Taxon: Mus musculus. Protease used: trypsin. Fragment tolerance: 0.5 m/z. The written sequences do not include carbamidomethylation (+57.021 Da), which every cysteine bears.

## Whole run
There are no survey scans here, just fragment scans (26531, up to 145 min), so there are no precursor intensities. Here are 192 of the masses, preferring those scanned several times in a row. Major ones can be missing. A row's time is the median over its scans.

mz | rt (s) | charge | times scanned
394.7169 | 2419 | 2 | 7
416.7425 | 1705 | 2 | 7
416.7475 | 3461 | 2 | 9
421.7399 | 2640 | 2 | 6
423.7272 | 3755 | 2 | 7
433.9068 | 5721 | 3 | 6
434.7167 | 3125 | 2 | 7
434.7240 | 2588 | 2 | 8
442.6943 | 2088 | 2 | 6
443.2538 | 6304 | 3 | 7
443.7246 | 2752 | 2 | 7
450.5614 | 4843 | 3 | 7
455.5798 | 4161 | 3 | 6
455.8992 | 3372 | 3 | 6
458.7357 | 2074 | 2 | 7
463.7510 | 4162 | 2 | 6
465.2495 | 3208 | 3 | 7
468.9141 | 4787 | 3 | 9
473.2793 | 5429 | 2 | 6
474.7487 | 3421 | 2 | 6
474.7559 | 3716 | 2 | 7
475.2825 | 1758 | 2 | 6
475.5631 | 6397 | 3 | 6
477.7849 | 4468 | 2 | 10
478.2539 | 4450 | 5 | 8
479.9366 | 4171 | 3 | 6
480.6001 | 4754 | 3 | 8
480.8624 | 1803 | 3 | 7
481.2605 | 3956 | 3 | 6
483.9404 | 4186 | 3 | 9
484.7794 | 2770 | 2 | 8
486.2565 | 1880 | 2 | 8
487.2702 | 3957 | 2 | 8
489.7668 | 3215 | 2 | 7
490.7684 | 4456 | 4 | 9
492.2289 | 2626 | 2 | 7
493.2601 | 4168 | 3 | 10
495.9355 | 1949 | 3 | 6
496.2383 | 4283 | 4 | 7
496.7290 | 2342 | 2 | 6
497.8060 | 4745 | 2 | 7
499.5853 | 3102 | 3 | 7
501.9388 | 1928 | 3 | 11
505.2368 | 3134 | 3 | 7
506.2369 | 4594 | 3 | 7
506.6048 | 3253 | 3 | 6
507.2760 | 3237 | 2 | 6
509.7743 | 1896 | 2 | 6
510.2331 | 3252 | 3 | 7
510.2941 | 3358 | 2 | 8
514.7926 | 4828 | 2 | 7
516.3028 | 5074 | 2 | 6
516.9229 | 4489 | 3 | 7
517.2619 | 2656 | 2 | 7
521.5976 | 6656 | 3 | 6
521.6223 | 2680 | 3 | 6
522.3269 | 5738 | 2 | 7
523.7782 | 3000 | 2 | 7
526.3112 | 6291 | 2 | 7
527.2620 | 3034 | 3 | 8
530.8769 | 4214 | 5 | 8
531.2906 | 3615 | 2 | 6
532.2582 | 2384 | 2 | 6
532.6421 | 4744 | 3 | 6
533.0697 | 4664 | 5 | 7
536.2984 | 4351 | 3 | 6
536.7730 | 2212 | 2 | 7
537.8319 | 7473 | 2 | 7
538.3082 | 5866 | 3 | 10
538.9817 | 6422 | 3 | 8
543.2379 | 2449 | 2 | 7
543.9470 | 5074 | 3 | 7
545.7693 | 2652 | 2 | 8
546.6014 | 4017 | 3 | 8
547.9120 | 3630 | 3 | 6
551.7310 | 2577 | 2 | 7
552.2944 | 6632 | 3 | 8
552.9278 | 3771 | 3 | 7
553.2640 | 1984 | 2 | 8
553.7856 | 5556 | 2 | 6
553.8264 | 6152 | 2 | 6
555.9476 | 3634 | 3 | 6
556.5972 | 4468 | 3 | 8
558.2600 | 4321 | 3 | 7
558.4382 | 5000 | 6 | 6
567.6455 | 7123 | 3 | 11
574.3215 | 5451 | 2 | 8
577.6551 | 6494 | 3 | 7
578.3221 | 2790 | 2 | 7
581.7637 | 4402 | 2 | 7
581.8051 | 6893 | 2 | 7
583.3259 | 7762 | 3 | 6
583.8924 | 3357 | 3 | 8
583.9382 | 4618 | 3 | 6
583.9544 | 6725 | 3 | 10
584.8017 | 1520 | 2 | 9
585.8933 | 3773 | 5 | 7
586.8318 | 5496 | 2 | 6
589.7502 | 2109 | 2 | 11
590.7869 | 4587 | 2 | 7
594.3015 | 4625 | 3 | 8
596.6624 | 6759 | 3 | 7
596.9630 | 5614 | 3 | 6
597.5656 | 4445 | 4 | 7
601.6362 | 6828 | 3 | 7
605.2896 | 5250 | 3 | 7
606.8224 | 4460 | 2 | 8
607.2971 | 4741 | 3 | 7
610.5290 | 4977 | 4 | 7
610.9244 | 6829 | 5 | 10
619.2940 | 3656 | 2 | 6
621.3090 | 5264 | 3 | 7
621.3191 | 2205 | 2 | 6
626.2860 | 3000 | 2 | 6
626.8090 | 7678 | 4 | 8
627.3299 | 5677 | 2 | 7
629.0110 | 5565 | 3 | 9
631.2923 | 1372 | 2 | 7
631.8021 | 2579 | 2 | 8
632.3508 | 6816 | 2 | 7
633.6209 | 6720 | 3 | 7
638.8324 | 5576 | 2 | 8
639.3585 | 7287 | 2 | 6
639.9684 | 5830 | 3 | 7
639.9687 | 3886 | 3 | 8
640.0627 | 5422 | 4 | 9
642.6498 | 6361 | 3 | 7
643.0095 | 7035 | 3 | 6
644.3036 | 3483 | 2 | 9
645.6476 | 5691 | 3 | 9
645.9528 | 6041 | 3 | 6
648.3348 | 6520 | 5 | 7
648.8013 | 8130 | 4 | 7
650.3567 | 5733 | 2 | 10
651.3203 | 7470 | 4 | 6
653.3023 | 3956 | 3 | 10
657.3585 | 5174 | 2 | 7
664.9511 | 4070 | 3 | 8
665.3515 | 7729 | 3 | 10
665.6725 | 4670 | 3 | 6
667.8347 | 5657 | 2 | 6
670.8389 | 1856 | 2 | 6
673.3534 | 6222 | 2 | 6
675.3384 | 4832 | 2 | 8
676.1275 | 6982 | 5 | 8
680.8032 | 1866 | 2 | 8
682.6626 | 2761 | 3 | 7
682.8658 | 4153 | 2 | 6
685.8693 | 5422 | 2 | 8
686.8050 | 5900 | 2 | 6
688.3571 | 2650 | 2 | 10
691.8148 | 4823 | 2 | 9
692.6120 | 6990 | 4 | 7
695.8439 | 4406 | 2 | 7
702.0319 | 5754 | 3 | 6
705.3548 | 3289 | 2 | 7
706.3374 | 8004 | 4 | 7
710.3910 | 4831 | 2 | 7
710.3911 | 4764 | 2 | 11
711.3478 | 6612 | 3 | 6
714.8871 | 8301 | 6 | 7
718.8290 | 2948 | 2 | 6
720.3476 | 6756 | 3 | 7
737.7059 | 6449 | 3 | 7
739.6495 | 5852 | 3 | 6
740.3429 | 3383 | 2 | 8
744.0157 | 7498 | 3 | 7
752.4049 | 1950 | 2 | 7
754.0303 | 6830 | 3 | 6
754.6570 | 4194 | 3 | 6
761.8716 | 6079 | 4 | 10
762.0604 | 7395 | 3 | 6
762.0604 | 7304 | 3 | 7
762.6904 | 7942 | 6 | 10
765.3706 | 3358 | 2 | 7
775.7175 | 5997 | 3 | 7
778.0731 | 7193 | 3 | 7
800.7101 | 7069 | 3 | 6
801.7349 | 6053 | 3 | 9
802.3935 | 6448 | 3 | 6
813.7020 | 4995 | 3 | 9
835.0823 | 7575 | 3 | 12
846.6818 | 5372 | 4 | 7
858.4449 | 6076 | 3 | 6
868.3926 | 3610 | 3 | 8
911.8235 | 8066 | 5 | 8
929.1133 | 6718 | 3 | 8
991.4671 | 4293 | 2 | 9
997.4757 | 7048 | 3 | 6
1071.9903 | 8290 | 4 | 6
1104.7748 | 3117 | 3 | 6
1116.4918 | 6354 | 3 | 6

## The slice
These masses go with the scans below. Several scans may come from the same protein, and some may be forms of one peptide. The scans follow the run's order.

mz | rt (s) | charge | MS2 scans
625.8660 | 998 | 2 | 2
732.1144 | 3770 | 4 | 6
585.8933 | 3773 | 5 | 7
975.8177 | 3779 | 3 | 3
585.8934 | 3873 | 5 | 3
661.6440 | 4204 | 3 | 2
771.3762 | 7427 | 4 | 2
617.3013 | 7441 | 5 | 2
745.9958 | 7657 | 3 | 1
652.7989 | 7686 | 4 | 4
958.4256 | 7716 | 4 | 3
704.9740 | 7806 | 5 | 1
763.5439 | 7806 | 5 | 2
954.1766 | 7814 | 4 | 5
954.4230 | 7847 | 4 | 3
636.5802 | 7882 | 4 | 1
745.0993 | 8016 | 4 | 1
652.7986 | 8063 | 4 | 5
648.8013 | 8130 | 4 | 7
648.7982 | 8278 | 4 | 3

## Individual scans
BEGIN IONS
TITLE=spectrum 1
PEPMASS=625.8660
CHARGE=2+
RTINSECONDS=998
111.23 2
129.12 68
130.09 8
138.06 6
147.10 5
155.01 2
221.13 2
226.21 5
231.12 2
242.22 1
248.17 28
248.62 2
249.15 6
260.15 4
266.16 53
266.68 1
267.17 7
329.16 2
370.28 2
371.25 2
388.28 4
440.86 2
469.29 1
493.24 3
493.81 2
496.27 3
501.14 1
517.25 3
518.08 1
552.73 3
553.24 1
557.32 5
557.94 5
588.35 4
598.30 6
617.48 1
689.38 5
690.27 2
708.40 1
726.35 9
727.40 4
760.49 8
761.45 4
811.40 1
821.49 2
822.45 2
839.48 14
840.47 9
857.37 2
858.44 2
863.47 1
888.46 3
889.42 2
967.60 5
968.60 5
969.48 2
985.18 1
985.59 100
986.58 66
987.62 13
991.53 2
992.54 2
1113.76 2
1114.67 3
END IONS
Annotated peaks: 129.12: y1-H2O, 147.10: y1, 248.17: b2-H2O, 260.15: y2, 266.16: b2, 388.28: y3, 493.24: y9++, 496.27: b9++, 517.25: y4, 518.08: y4 M+1, 557.32: y10++, 588.35: y5, 689.38: y6, 690.27: y6 M+1, 760.49: y7, 761.45: y7 M+1, 863.47: b8, 888.46: y8, 889.42: y8 M+1, 967.60: y9-H2O, 985.59: y9, 986.58: y9 M+1, 991.53: b9, 1113.76: y10
Suggested sequence: HKPKATAEQLK
Conf.: 99%
Lower-ranked matches: none close

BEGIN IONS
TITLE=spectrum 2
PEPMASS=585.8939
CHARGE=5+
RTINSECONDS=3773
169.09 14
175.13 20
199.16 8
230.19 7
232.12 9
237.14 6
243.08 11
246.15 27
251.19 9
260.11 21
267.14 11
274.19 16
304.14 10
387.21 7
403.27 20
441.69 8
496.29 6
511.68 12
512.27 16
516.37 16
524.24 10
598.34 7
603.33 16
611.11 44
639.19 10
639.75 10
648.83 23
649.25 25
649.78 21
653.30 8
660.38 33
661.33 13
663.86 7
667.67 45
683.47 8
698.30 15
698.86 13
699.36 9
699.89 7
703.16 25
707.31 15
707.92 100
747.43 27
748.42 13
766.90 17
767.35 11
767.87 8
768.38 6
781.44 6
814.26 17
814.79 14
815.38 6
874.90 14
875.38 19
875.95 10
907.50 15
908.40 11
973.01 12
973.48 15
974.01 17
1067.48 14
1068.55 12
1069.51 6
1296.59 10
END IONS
Annotated peaks: 175.13: y1, 232.12: a2, 260.11: b2, 304.14: y2, 403.27: y3, 516.37: y4, 598.34: y10++, 603.33: y5, 648.83: y11++, 660.38: y6, 661.33: y6 M+1, 698.30: y12++, 747.43: y7, 748.42: y7 M+1, 766.90: y13++, 814.26: y21+++, 874.90: y15++ or b23+++, 907.50: y8, 908.40: y8 M+1, 973.01: y17++, 1067.48: y9, 1068.55: y9 M+1, 1296.59: y11
Suggested sequence: VCLLHEKTPVSEHVTKCCSGSLVER
Conf.: 99%
Lower-ranked matches: none close

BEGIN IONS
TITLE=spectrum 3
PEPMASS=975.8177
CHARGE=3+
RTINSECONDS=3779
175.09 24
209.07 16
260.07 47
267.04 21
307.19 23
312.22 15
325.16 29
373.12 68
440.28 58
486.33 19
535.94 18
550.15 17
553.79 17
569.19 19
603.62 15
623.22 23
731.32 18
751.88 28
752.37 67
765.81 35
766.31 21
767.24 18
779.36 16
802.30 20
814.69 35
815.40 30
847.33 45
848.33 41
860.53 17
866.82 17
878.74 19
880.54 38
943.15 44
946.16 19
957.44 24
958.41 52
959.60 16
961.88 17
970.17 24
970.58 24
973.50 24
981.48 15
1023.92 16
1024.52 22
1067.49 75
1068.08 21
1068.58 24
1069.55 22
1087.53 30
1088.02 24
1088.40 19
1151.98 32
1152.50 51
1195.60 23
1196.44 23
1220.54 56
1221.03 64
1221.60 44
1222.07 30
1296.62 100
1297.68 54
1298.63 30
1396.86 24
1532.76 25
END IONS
Same neutral mass as scan 2, at another charge and at about the same time. Recurring here: scan 2's b2, y1, y9 and y11.
Annotated peaks: 175.09: y1, 260.07: b2, 312.22: b5++, 373.12: b3, 486.33: b4, 623.22: b5, 752.37: b6, 765.81: b13++, 815.40: b14++, 880.54: b7, 943.15: y24+++, 970.17: parent-H2O+++, 981.48: b8, 1023.92: y18++, 1067.49: y9, 1087.53: y19++, 1152.50: y20++, 1195.60: y10, 1221.03: y21++, 1296.62: y11, 1297.68: y11 M+1, 1532.76: y13
Suggested sequence: VCLLHEKTPVSEHVTKCCSGSLVER
Conf.: 99%
Lower-ranked matches: none close

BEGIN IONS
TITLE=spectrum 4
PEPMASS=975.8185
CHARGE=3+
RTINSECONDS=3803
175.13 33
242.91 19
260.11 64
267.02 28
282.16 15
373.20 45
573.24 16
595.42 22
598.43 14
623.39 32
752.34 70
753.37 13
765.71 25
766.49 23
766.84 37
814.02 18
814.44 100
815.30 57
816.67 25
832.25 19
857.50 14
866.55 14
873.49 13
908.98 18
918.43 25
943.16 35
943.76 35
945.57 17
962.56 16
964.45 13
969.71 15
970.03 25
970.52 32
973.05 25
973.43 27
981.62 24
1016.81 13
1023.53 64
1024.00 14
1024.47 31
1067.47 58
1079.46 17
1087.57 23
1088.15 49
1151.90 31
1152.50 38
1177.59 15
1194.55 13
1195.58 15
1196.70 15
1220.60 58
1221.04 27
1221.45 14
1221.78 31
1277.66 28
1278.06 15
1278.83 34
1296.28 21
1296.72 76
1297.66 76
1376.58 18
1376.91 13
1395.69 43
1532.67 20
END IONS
Same neutral mass as scan 2, at another charge. The peaks in common include that scan's b2, y1, y9, y10++, y11, y13++, y17++ and y21+++.
Annotated peaks: 175.13: y1, 260.11: b2, 373.20: b3, 598.43: y10++, 623.39: b5, 752.34: b6, 753.37: b6 M+1, 765.71: b13++, 766.84: y13++, 814.44: y21+++, 943.16: y24+++, 970.03: parent-H2O+++, 973.43: y17++, 981.62: b8, 1023.53: y18++, 1067.47: y9, 1087.57: y19++, 1152.50: y20++, 1177.59: b10 or y10-H2O, 1195.58: y10, 1196.70: b21-H2O++, 1220.60: y21++, 1296.72: y11, 1297.66: y11 M+1, 1395.69: y12, 1532.67: y13
Suggested sequence: VCLLHEKTPVSEHVTKCCSGSLVER
Conf.: 99%
Lower-ranked matches: none close

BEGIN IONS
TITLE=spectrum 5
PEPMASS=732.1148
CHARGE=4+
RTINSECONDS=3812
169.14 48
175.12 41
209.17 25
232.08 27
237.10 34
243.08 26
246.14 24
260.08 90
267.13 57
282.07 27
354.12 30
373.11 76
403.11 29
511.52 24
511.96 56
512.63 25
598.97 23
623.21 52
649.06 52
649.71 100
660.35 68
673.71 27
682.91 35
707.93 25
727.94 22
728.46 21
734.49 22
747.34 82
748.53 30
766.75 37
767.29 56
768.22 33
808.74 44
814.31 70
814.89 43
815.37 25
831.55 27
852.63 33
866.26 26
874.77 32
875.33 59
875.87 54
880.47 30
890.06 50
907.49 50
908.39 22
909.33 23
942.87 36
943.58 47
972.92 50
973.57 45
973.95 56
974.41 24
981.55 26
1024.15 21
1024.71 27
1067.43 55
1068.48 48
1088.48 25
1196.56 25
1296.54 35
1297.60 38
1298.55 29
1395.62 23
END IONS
Same neutral mass as scan 3, at another charge. Shared peaks include scan 3's b3, b5, b7, b8, y1, y9, y11 and y24+++.
Annotated peaks: 175.12: y1, 232.08: a2, 260.08: b2, 373.11: b3, 403.11: y3, 623.21: b5, 649.06: y17+++ or y11++, 660.35: y6, 673.71: b17+++, 682.91: y18+++, 727.94: parent-H2O++++, 747.34: y7, 748.53: y7 M+1, 767.29: y13++, 814.31: y21+++, 831.55: y14++, 875.33: y15++, 880.47: b7, 907.49: y8, 908.39: y8 M+1, 942.87: y24+++, 972.92: y17++, 981.55: b8, 1067.43: y9, 1196.56: b21-H2O++, 1296.54: y11, 1395.62: y12
Suggested sequence: VCLLHEKTPVSEHVTKCCSGSLVER
Conf.: 99%
Lower-ranked matches: none close

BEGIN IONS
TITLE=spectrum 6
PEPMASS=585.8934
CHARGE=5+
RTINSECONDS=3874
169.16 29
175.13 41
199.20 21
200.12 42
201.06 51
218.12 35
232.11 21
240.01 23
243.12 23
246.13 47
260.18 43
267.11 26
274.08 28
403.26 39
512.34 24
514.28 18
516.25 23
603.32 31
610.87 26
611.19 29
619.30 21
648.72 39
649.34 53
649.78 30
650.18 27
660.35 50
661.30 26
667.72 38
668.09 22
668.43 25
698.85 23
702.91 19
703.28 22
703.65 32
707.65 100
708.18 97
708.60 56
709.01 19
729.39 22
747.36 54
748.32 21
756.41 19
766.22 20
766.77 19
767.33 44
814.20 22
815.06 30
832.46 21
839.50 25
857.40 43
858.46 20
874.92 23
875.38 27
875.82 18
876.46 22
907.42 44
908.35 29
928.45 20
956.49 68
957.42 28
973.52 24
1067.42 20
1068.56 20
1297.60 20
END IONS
The same neutral mass as scan 5, in a different charge state. The peaks in common include scan 5's y3, y6, y7, y8, y9, y13++, y15++ and y21+++.
Annotated peaks: 175.13: y1, 232.11: a2, 260.18: b2, 403.26: y3, 516.25: y4, 603.32: y5, 660.35: y6, 661.30: y6 M+1, 729.39: y7-H2O, 747.36: y7, 748.32: y7 M+1, 766.22: b13++, 767.33: y13++, 814.20: y21+++, 875.38: y15++, 907.42: y8, 908.35: y8 M+1, 1067.42: y9
Suggested sequence: VCLLHEKTPVSEHVTKCCSGSLVER
Conf.: 99%
Lower-ranked matches: none close

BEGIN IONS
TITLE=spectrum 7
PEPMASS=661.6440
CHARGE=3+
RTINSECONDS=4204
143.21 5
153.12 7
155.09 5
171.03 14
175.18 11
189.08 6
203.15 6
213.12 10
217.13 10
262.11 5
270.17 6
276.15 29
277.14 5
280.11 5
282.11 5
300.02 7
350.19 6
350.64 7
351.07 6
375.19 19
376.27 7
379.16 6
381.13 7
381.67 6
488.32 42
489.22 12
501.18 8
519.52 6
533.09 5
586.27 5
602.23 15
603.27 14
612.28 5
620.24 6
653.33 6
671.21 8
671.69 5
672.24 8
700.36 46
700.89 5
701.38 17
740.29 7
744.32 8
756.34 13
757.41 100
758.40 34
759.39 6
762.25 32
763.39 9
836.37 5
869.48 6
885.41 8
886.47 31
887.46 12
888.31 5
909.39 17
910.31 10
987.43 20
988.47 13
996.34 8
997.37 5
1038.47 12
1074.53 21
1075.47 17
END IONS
Annotated peaks: 143.21: b2, 175.18: y1, 276.15: y2, 350.64: y6++, 375.19: y3, 376.27: y3 M+1, 379.16: y7++, 381.67: b7++, 488.32: y4, 489.22: y4 M+1, 501.18: b5, 586.27: y5-NH3, 602.23: b6, 700.36: y6, 744.32: b7-H2O, 757.41: y7, 758.40: y7 M+1, 762.25: b7, 763.39: b7 M+1, 869.48: y8-NH3, 886.47: y8, 887.46: y8 M+1, 909.39: b8, 910.31: b8 M+1, 987.43: y9, 988.47: y9 M+1, 996.34: b9, 997.37: b9 M+1, 1074.53: y10, 1075.47: y10 M+1
Suggested sequence: AADKDTCFSTEGPN(deam)LVTR
Conf.: 90%
Lower-ranked matches: none close

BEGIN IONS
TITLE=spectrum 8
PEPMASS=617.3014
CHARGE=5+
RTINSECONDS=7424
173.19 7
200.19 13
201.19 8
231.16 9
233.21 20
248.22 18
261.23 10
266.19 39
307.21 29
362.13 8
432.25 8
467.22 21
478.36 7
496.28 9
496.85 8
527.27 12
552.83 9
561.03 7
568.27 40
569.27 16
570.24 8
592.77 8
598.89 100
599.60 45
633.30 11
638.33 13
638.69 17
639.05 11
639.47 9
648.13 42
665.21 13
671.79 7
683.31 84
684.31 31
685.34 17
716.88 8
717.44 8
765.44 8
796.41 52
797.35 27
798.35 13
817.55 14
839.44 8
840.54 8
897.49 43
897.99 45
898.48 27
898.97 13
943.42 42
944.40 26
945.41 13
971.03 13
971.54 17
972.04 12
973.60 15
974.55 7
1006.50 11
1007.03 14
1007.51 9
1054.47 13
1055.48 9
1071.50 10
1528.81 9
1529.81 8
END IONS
Annotated peaks: 173.19: b3-H2O++, 248.22: b2-H2O, 266.19: b2, 307.21: y2, 432.25: b8++, 467.22: y3, 478.36: b13+++, 496.28: b9++, 552.83: b10++, 568.27: y4, 569.27: y4 M+1, 598.89: b16+++, 648.13: b17+++, 665.21: y5-H2O, 683.31: y5, 684.31: y5 M+1, 716.88: b13++, 796.41: y6, 797.35: y6 M+1, 897.49: b16++, 943.42: y7, 944.40: y7 M+1, 971.03: b17++, 973.60: b9-H2O, 1006.50: b18++, 1054.47: y8-NH3, 1055.48: y8-NH3 M+1, 1071.50: y8
Suggested sequence: HKPKATAEQLKTVMDDFAQFLDTCCK
Conf.: 99%
Lower-ranked matches: none close

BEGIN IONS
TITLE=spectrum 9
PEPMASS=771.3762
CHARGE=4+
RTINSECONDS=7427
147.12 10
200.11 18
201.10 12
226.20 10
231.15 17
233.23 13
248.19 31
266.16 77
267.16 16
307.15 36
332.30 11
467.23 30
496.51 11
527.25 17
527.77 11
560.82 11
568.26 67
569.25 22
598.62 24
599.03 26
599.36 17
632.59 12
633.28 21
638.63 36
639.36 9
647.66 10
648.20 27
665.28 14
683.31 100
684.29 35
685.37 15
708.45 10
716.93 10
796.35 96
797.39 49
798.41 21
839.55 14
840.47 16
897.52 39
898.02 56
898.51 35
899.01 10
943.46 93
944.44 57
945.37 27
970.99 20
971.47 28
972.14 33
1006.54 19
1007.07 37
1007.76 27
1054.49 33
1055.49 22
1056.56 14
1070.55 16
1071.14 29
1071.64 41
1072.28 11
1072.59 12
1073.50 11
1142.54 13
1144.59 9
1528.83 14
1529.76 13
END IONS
Same neutral mass as scan 8, in a different charge state and at about the same time. Shared peaks include scan 8's b18++, y2, y3, y4, y5, y6, y7 and y8.
Annotated peaks: 147.12: y1, 248.19: b2-H2O, 266.16: b2, 307.15: y2, 332.30: b6++, 467.23: y3, 496.51: b9++, 568.26: y4, 569.25: y4 M+1, 665.28: y5-H2O, 683.31: y5, 684.29: y5 M+1, 716.93: b13++, 796.35: y6, 797.39: y6 M+1, 897.52: b16++, 943.46: y7, 944.44: y7 M+1, 971.47: b17++, 1006.54: b18++, 1054.49: y8-NH3, 1055.49: y8-NH3 M+1, 1070.55: b19++, 1071.64: y8, 1142.54: y9
Suggested sequence: HKPKATAEQLKTVMDDFAQFLDTCCK
Conf.: 99%
Lower-ranked matches: none close

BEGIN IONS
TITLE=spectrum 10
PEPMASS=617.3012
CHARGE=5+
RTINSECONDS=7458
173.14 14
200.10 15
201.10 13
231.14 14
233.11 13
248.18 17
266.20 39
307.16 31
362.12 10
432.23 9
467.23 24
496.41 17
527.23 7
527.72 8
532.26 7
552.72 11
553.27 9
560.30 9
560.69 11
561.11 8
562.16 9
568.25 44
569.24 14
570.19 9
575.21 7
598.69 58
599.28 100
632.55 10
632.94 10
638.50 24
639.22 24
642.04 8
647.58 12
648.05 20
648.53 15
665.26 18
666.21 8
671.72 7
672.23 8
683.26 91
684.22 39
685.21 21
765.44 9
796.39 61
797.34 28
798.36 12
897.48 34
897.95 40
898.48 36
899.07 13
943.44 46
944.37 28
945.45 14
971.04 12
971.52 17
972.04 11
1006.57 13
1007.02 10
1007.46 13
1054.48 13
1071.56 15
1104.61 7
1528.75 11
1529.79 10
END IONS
The same precursor as scan 8. The peaks in common include that scan's b18++, y2, y3, y4, y5, y6, y7 and y8.
Annotated peaks: 248.18: b2-H2O, 266.20: b2, 307.16: y2, 432.23: b8++, 467.23: y3, 496.41: b9++, 527.23: y8-H2O++, 568.25: y4, 569.24: y4 M+1, 598.69: b16+++, 665.26: y5-H2O, 671.72: b18+++, 683.26: y5, 684.22: y5 M+1, 796.39: y6, 797.34: y6 M+1, 897.95: b16++, 943.44: y7, 944.37: y7 M+1, 971.04: b17++, 1006.57: b18++, 1054.48: y8-NH3, 1071.56: y8, 1104.61: b10
Suggested sequence: HKPKATAEQLKTVMDDFAQFLDTCCK
Conf.: 99%
Lower-ranked matches: none close

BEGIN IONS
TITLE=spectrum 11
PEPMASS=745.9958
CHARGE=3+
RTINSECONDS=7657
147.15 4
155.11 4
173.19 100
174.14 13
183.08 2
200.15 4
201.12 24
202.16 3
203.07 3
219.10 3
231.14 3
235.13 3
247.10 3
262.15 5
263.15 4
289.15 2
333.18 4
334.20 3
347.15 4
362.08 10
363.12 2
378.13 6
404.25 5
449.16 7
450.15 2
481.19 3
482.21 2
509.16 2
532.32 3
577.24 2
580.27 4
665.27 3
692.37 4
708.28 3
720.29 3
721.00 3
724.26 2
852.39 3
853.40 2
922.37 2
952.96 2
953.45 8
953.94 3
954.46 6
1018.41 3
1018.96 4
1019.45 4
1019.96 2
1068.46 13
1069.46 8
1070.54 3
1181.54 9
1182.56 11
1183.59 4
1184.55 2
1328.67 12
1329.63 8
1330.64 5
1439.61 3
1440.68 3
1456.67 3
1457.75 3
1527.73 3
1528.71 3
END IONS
Annotated peaks: 147.15: y1, 173.19: a2, 201.12: b2, 262.15: y2, 333.18: y3, 404.25: y4, 532.32: y5, 692.37: y6, 852.39: y7, 853.40: y7 M+1, 953.45: y8, 1018.41: y17++, 1068.46: y9, 1069.46: y9 M+1, 1181.54: y10, 1328.67: y11, 1329.63: y11 M+1, 1439.61: y12-NH3, 1440.68: y12-NH3 M+1, 1456.67: y12, 1457.75: y12 M+1, 1527.73: y13, 1528.71: y13 M+1
Suggested sequence: TVMDDFAQFLDTCCKAADK
Conf.: 99%
Lower-ranked matches: none close

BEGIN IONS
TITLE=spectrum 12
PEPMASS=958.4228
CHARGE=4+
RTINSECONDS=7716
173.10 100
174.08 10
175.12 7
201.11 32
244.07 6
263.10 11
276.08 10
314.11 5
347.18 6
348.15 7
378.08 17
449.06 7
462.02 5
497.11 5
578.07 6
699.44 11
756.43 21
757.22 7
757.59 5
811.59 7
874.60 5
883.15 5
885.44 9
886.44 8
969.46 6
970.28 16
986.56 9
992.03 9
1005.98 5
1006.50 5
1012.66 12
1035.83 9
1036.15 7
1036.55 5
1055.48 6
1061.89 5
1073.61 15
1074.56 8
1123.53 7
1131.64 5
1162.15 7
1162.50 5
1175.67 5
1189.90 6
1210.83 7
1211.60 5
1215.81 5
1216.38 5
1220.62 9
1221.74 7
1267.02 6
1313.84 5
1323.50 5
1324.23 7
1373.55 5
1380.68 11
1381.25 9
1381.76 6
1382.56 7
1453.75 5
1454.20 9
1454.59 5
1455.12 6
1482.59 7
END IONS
Annotated peaks: 173.10: a2, 201.11: b2, 276.08: y2, 348.15: b3, 578.07: b5, 699.44: y6, 756.43: y7, 885.44: y8, 986.56: y9, 1012.66: y26+++, 1073.61: y10, 1074.56: y10 M+1, 1175.67: b20++, 1215.81: y21++, 1220.62: y11, 1221.74: y11 M+1, 1323.50: y23++, 1373.55: a12, 1380.68: y12, 1453.75: y25++
Suggested sequence: TVM(ox)DDFAQ(deam)FLDTCCKAADKDTCFSTEGPNLVTR
Conf.: 25%
Lower-ranked matches: TVM(ox)DDFAQFLDTCCKAADKDTCFSTEGPNLVTR via the M+1 peak - 10%; something unlisted - 65%

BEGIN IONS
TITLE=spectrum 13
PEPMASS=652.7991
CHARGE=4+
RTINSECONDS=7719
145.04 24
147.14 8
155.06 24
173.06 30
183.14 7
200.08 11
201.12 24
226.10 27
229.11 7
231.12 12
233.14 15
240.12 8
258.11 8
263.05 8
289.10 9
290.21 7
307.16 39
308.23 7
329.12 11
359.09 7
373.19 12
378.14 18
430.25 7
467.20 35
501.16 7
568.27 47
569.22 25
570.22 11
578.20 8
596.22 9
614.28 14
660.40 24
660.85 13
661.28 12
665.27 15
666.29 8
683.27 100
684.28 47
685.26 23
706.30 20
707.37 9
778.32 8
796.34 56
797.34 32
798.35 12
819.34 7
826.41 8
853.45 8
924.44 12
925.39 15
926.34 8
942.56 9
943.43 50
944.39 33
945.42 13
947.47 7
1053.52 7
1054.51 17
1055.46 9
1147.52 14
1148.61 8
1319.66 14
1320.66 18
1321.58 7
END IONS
Compared with scan 10, this peptide measures about 474.30 Da lighter. Recurring here: that scan's y2, y3, y4, y5, y6 and y7. Moved by the same mass, divided by the ion's charge: scan 10's b16++ to 660.40 (b12++ here).
Annotated peaks: 147.14: y1, 155.06: b2-H2O, 173.06: b2, 226.10: b3-H2O, 289.10: y2-H2O, 307.16: y2, 373.19: b4, 467.20: y3, 501.16: b5, 568.27: y4, 596.22: b6-H2O, 614.28: b6, 660.40: b12++, 665.27: y5-H2O, 666.29: y5-H2O M+1, 683.27: y5, 684.28: y5 M+1, 778.32: y6-H2O, 796.34: y6, 797.34: y6 M+1, 826.41: b8-NH3, 924.44: b9-H2O, 942.56: b9, 943.43: y7, 944.39: y7 M+1, 1053.52: y8-H2O, 1054.51: y17++, 1319.66: b12
Suggested sequence: ATAEQLKTVM(ox)DDFAQFLDTCCK
Conf.: 99%
Lower-ranked matches: none close

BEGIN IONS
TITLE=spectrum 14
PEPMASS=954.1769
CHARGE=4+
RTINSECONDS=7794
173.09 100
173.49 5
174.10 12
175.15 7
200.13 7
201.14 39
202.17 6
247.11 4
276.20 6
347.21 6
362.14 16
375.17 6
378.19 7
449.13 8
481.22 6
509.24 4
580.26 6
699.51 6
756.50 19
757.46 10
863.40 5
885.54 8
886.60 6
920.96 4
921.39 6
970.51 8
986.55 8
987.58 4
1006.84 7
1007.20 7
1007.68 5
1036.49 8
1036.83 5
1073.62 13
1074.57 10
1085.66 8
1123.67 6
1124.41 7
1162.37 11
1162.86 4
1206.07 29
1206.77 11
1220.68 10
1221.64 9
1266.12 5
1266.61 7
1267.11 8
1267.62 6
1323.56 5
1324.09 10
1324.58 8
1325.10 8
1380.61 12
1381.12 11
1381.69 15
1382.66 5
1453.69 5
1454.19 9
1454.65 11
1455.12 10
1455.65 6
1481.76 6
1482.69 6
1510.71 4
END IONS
Relative to scan 7, this peptide measures about 1830.77 Da heavier. The peaks in common include that scan's y2 and y3. Moved by the same mass, divided by the ion's charge: scan 7's y6++ to 1266.12 (y22++ here).
Annotated peaks: 173.09: a2, 201.14: b2, 276.20: y2, 375.17: y3, 699.51: y6, 756.50: y7, 757.46: y7 M+1, 885.54: y8, 986.55: y9, 987.58: y9 M+1, 1073.62: y10, 1074.57: y10 M+1, 1206.77: y21-H2O++, 1220.68: y11, 1221.64: y11 M+1, 1266.12: y22++, 1323.56: y23++, 1380.61: y12, 1453.69: y25++, 1481.76: y13, 1482.69: y13 M+1
Suggested sequence: TVMDDFAQFLDTCCKAADKDTCFSTEGPNLVTR
Conf.: 99%
Lower-ranked matches: none close

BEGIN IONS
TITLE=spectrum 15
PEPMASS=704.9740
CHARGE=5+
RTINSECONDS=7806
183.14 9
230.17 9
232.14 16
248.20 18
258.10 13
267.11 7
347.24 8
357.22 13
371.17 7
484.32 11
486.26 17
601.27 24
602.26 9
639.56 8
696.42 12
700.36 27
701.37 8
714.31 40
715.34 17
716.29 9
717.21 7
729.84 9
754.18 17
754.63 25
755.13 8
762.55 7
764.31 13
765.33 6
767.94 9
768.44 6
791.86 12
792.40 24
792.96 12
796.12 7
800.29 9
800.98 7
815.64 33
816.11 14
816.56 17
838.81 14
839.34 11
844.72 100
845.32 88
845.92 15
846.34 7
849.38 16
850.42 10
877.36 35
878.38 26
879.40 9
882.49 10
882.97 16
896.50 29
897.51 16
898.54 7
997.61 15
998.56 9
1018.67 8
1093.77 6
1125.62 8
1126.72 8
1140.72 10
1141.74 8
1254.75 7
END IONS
Annotated peaks: 183.14: a2, 230.17: y2-H2O, 248.20: y2, 347.24: y3, 371.17: b3, 484.32: y4, 696.42: y12++ or b6-H2O, 700.36: y6, 701.37: y6 M+1, 714.31: b6, 715.34: b6 M+1, 754.18: y19+++, 791.86: y20+++, 815.64: y21+++, 844.72: y22+++, 849.38: a7, 877.36: b7, 882.49: y23+++, 896.50: y8, 897.51: y8 M+1, 997.61: y9, 998.56: y9 M+1, 1125.62: y10, 1254.75: y11
Suggested sequence: LPCVEDYLSAILNRVCLLHEKTPVSEHVTK
Conf.: 99%
Lower-ranked matches: none close

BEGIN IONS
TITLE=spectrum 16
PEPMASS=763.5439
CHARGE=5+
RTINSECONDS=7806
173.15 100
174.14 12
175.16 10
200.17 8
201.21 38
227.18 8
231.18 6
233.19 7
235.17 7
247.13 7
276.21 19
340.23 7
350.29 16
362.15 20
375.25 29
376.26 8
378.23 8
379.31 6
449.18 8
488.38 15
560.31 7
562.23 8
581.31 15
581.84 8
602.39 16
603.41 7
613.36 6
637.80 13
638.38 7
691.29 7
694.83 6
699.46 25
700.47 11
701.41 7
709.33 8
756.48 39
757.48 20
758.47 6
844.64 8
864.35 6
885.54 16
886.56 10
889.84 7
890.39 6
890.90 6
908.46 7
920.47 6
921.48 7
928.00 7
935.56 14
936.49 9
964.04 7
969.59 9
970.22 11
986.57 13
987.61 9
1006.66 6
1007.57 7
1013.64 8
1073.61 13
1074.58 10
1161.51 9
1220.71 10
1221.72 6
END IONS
The same neutral mass as scan 14, at another charge and at about the same time. Recurring here: scan 14's y2, y3, y6, y7, y8, y9, y10 and y11.
Annotated peaks: 173.15: a2, 175.16: y1, 201.21: b2, 276.21: y2, 350.29: y6++, 375.25: y3, 376.26: y3 M+1, 488.38: y4, 562.23: b5, 602.39: y5, 603.41: y5 M+1, 637.80: y17+++, 691.29: b6-H2O, 699.46: y6, 700.47: y6 M+1, 709.33: b6, 756.48: y7, 757.48: y7 M+1, 844.64: y22+++, 885.54: y8, 886.56: y8 M+1, 890.39: b8-H2O, 908.46: b8, 969.59: y9-NH3 or y25+++, 986.57: y9, 987.61: y9 M+1, 1073.61: y10, 1074.58: y10 M+1, 1161.51: y30+++, 1220.71: y11, 1221.72: y11 M+1
Suggested sequence: TVMDDFAQFLDTCCKAADKDTCFSTEGPNLVTR
Conf.: 99%
Lower-ranked matches: none close

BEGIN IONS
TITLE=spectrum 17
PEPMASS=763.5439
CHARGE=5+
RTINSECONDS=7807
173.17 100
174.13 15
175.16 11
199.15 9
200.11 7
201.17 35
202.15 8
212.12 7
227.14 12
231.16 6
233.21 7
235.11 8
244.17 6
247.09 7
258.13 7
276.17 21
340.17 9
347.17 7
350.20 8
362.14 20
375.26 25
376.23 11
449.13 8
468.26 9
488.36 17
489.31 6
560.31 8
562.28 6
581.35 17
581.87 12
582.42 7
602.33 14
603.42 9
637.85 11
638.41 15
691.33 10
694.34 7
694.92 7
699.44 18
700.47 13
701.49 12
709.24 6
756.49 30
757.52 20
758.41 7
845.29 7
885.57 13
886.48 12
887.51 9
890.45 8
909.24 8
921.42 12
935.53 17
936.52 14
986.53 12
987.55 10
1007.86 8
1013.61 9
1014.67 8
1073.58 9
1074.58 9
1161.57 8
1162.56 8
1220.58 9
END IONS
Same precursor as scan 16 and at about the same time. The peaks in common include scan 16's y6++, y7, y8, y9, y10, y11, y17+++ and y30+++.
Annotated peaks: 173.17: a2, 175.16: y1, 201.17: b2, 258.13: y2-H2O, 276.17: y2, 350.20: y6++, 375.26: y3, 488.36: y4, 489.31: y4 M+1, 562.28: b5, 602.33: y5, 637.85: y17+++, 691.33: b6-H2O, 699.44: y6, 709.24: b6, 756.49: y7, 885.57: y8, 890.45: b8-H2O, 986.53: y9, 1073.58: y10, 1161.57: y30+++, 1220.58: y11
Suggested sequence: TVMDDFAQFLDTCCKAADKDTCFSTEGPNLVTR
Conf.: 99%
Lower-ranked matches: none close

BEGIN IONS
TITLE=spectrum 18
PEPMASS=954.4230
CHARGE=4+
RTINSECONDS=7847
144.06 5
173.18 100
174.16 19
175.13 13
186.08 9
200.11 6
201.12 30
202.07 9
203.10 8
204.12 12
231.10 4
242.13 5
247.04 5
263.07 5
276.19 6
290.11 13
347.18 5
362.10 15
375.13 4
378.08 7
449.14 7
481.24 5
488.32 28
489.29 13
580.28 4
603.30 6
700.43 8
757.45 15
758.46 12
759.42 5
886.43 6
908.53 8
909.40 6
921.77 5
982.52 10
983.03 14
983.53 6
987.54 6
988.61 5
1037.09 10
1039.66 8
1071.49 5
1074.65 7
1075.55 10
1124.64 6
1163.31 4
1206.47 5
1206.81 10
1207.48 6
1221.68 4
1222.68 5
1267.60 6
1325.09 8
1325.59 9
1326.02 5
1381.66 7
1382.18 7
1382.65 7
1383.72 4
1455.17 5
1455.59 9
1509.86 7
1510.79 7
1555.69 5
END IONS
Relative to scan 16, the neutral mass is about 0.98 Da heavier. The peaks in common include scan 16's b2, y1, y2, y3 and y4.
Annotated peaks: 173.18: a2, 175.13: y1, 201.12: b2, 276.19: y2, 375.13: y3, 488.32: y4, 603.30: y5, 700.43: y6, 757.45: y7, 886.43: y8, 908.53: b8 or b23-H2O+++, 983.03: y18-H2O++, 987.54: y9, 1074.65: y10, 1221.68: y11, 1381.66: y12
Suggested sequence: TVMDDFAQFLDTCCKAADKDTCFSTEGPN(deam)LVTR
Conf.: 90%
Lower-ranked matches: none close

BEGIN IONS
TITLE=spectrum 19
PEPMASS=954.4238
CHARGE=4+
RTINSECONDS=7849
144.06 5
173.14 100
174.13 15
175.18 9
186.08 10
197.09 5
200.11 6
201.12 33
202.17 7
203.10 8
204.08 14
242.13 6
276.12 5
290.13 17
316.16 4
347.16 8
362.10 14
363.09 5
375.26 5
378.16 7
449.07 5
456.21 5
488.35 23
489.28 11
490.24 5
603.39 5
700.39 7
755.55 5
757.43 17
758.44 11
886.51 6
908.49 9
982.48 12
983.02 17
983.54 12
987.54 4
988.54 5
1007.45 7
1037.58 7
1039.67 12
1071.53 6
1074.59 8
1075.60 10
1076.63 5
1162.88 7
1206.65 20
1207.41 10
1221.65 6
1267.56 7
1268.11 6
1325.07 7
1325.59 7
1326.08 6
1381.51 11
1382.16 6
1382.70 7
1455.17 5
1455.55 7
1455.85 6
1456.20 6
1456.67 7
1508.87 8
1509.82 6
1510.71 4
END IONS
The same precursor as scan 18 and at about the same time. Shared peaks include scan 18's y5, y6, y7, y8, y9, y10, y11 and y12.
Annotated peaks: 173.14: a2, 175.18: y1, 201.12: b2, 276.12: y2, 375.26: y3, 488.35: y4, 603.39: y5, 700.39: y6, 757.43: y7, 886.51: y8, 908.49: b8, 983.02: y18-H2O++, 987.54: y9, 1074.59: y10, 1221.65: y11, 1381.51: y12, 1456.20: b25-H2O++
Suggested sequence: TVMDDFAQFLDTCCKAADKDTCFSTEGPN(deam)LVTR
Conf.: 90%
Lower-ranked matches: none close

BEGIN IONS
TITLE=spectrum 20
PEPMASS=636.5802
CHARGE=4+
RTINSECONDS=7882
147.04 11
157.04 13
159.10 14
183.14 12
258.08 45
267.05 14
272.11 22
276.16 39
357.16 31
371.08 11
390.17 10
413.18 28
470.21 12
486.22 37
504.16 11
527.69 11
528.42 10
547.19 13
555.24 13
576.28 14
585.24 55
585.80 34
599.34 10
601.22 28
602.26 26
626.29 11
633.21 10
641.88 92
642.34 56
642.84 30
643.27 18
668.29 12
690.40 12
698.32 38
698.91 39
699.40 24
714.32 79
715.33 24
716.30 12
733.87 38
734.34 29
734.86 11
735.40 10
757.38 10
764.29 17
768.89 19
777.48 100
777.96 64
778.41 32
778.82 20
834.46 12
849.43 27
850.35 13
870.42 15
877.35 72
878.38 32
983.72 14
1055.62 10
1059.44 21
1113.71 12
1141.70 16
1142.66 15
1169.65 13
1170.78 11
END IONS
Relative to scan 15, this peptide measures about 977.54 Da lighter. The peaks in common include scan 15's b3, b6 and b7.
Annotated peaks: 147.04: y1, 183.14: a2, 276.16: y2, 371.08: b3, 413.18: y3, 470.21: b4, 585.24: y9++, 599.34: b5, 641.88: y10++, 698.32: y11++, 714.32: b6, 715.33: b6 M+1, 733.87: y12++, 777.48: y13++, 834.46: y14++, 877.35: b7, 878.38: b7 M+1, 1059.44: b9-H2O, 1169.65: y9, 1170.78: y9 M+1
Suggested sequence: LPCVEDYLSAILN(deam)RVCLLHEK
Conf.: 55%
Lower-ranked matches: LPCVEDYLSAILNR(cit)VCLLHEK - 30%; something unlisted - 15%
The fragments leave the site open.

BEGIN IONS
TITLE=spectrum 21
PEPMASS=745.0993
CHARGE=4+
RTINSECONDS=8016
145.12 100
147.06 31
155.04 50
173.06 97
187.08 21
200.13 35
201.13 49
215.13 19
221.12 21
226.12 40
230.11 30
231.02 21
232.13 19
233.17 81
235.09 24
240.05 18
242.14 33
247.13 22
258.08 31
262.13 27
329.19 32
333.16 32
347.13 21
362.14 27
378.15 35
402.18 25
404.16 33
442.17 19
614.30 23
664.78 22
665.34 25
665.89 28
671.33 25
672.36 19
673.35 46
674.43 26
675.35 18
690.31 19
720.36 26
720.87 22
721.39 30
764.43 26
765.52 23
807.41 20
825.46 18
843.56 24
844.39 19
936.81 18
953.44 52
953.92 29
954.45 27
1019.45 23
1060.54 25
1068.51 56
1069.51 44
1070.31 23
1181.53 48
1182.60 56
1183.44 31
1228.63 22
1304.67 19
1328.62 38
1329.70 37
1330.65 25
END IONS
Compared with scan 11, the neutral mass is about 741.40 Da heavier. The peaks in common include that scan's y1, y2, y3, y4, y8, y9, y10 and y11.
Annotated peaks: 145.12: a2, 147.06: y1, 155.04: b2-H2O, 173.06: b2, 187.08: b4++, 226.12: b3-H2O, 262.13: y2, 333.16: y3, 404.16: y4, 614.30: b6, 664.78: y11++, 764.43: y13++, 825.46: b8-H2O or b15++, 843.56: b8, 953.44: y8, 1068.51: y9, 1069.51: y9 M+1, 1181.53: y10, 1182.60: y20++, 1328.62: y11, 1329.70: y11 M+1
Suggested sequence: ATAEQLKTVMDDFAQFLDTCCKAADK
Conf.: 99%
Lower-ranked matches: none close

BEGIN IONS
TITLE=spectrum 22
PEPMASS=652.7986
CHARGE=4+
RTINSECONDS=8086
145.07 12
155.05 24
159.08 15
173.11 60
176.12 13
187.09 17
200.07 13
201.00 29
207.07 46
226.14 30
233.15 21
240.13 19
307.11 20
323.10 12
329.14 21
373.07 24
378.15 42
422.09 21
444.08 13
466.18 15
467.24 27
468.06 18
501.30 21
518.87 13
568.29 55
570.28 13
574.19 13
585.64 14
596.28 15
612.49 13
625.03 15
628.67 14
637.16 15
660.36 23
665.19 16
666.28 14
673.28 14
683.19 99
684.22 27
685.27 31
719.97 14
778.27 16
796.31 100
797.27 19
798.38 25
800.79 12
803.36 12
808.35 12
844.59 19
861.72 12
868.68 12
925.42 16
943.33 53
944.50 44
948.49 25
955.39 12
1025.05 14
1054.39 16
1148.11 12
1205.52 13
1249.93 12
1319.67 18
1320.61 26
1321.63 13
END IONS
Same precursor as scan 13, but 6 min later. Recurring here: scan 13's b12, b12++, y2, y3, y4, y5, y6 and y7.
Annotated peaks: 145.07: a2, 155.05: b2-H2O, 173.11: b2, 226.14: b3-H2O, 307.11: y2, 373.07: b4, 467.24: y3, 501.30: b5, 568.29: y4, 596.28: b6-H2O, 660.36: b12++, 665.19: y5-H2O, 683.19: y5, 684.22: y5 M+1, 778.27: y6-H2O, 796.31: y6, 797.27: y6 M+1, 943.33: y7, 1054.39: y17++ or y8-NH3, 1319.67: b12
Suggested sequence: ATAEQLKTVM(ox)DDFAQFLDTCCK
Conf.: 99%
Lower-ranked matches: none close

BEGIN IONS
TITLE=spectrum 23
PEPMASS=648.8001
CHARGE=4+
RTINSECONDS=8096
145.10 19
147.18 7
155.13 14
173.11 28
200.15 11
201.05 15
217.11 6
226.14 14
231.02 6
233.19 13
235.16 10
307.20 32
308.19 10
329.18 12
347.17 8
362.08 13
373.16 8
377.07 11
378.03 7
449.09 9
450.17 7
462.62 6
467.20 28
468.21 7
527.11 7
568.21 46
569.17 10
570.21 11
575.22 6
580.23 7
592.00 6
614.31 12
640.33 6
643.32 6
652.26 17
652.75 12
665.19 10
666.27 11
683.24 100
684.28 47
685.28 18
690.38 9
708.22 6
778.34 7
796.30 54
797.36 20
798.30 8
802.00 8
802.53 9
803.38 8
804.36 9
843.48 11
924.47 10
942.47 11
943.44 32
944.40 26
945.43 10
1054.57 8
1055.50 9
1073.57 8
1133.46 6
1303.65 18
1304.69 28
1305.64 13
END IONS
Compared with scan 22, this peptide measures about 15.99 Da lighter. Shared peaks include scan 22's b2, b4, y2, y3, y4, y5, y6 and y7. Moved by the same mass, divided by the ion's charge: that scan's b12 to 1303.65, b12++ to 652.26.
Annotated peaks: 145.10: a2, 147.18: y1, 155.13: b2-H2O, 173.11: b2, 226.14: b3-H2O, 307.20: y2, 373.16: b4, 449.09: y3-H2O, 467.20: y3, 468.21: y3 M+1, 568.21: y4, 569.17: y4 M+1, 614.31: b6, 643.32: b12-H2O++, 652.26: b12++, 665.19: y5-H2O, 666.27: y5-NH3, 683.24: y5, 684.28: y5 M+1, 778.34: y6-H2O, 796.30: y6, 797.36: y6 M+1, 843.48: b8, 924.47: b9-H2O, 942.47: b9, 943.44: y7, 1073.57: b10, 1303.65: b12
Suggested sequence: ATAEQLKTVMDDFAQFLDTCCK
Conf.: 99%
Lower-ranked matches: none close

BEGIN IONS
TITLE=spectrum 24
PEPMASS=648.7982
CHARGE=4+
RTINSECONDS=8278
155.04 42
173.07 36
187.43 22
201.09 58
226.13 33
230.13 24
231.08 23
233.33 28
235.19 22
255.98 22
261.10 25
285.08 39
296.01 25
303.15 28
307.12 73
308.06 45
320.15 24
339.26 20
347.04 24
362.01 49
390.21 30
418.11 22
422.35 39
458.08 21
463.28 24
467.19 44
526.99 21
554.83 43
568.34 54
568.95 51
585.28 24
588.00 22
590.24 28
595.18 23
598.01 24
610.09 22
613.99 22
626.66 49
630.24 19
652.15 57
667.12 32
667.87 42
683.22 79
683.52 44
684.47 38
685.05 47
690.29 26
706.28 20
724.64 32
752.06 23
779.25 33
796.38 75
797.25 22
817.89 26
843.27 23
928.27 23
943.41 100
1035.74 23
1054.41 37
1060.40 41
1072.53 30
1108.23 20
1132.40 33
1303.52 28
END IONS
Same precursor as scan 23, but 3 min later. Shared peaks include that scan's b12, b12++, y2, y3, y4, y5, y6 and y7.
Annotated peaks: 155.04: b2-H2O, 173.07: b2, 226.13: b3-H2O, 307.12: y2, 422.35: b8++, 467.19: y3, 568.34: y4, 595.18: b11++, 652.15: b12++, 683.22: y5, 796.38: y6, 797.25: y6 M+1, 943.41: y7, 1303.52: b12
Suggested sequence: ATAEQLKTVMDDFAQFLDTCCK
Conf.: 99%
Lower-ranked matches: none close

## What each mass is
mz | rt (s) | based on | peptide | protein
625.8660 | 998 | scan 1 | HKPKATAEQLK | Alb
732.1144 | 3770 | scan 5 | VCLLHEKTPVSEHVTKCCSGSLVER | Alb
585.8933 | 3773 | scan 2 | VCLLHEKTPVSEHVTKCCSGSLVER | Alb
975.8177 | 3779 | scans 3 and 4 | VCLLHEKTPVSEHVTKCCSGSLVER | Alb
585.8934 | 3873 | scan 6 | VCLLHEKTPVSEHVTKCCSGSLVER | Alb
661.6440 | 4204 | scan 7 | AADKDTCFSTEGPN(deam)LVTR | Alb
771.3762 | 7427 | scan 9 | HKPKATAEQLKTVMDDFAQFLDTCCK | Alb
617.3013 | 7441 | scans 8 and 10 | HKPKATAEQLKTVMDDFAQFLDTCCK | Alb
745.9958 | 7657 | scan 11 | TVMDDFAQFLDTCCKAADK | Alb
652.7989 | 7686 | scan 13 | ATAEQLKTVM(ox)DDFAQFLDTCCK | Alb
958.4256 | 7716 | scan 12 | TVM(ox)DDFAQ(deam)FLDTCCKAADKDTCFSTEGPNLVTR (only a guess) | Alb, if the peptide is right
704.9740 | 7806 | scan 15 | LPCVEDYLSAILNRVCLLHEKTPVSEHVTK | Alb
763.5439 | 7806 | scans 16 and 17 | TVMDDFAQFLDTCCKAADKDTCFSTEGPNLVTR | Alb
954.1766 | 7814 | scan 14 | TVMDDFAQFLDTCCKAADKDTCFSTEGPNLVTR | Alb
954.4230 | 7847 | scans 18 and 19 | TVMDDFAQFLDTCCKAADKDTCFSTEGPN(deam)LVTR | Alb
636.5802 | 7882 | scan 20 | LPCVEDYLSAILN(deam)RVCLLHEK (site uncertain) | Alb
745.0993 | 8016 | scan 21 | ATAEQLKTVMDDFAQFLDTCCKAADK | Alb
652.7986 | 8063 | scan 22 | ATAEQLKTVM(ox)DDFAQFLDTCCK | Alb
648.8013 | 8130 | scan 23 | ATAEQLKTVMDDFAQFLDTCCK | Alb
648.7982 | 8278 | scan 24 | ATAEQLKTVMDDFAQFLDTCCK | Alb

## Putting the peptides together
- Scans 1, 2, 3, 4, 5, 6, 7, 8, 9, 10, 11, 13, 14, 15, 16, 17, 18, 19, 20, 21, 22, 23 and 24: 10 peptides of Albumin (Alb, P07724). These scans cover residues 470-508 and 559-602 of its 608 residues. Scan 12 may belong here too.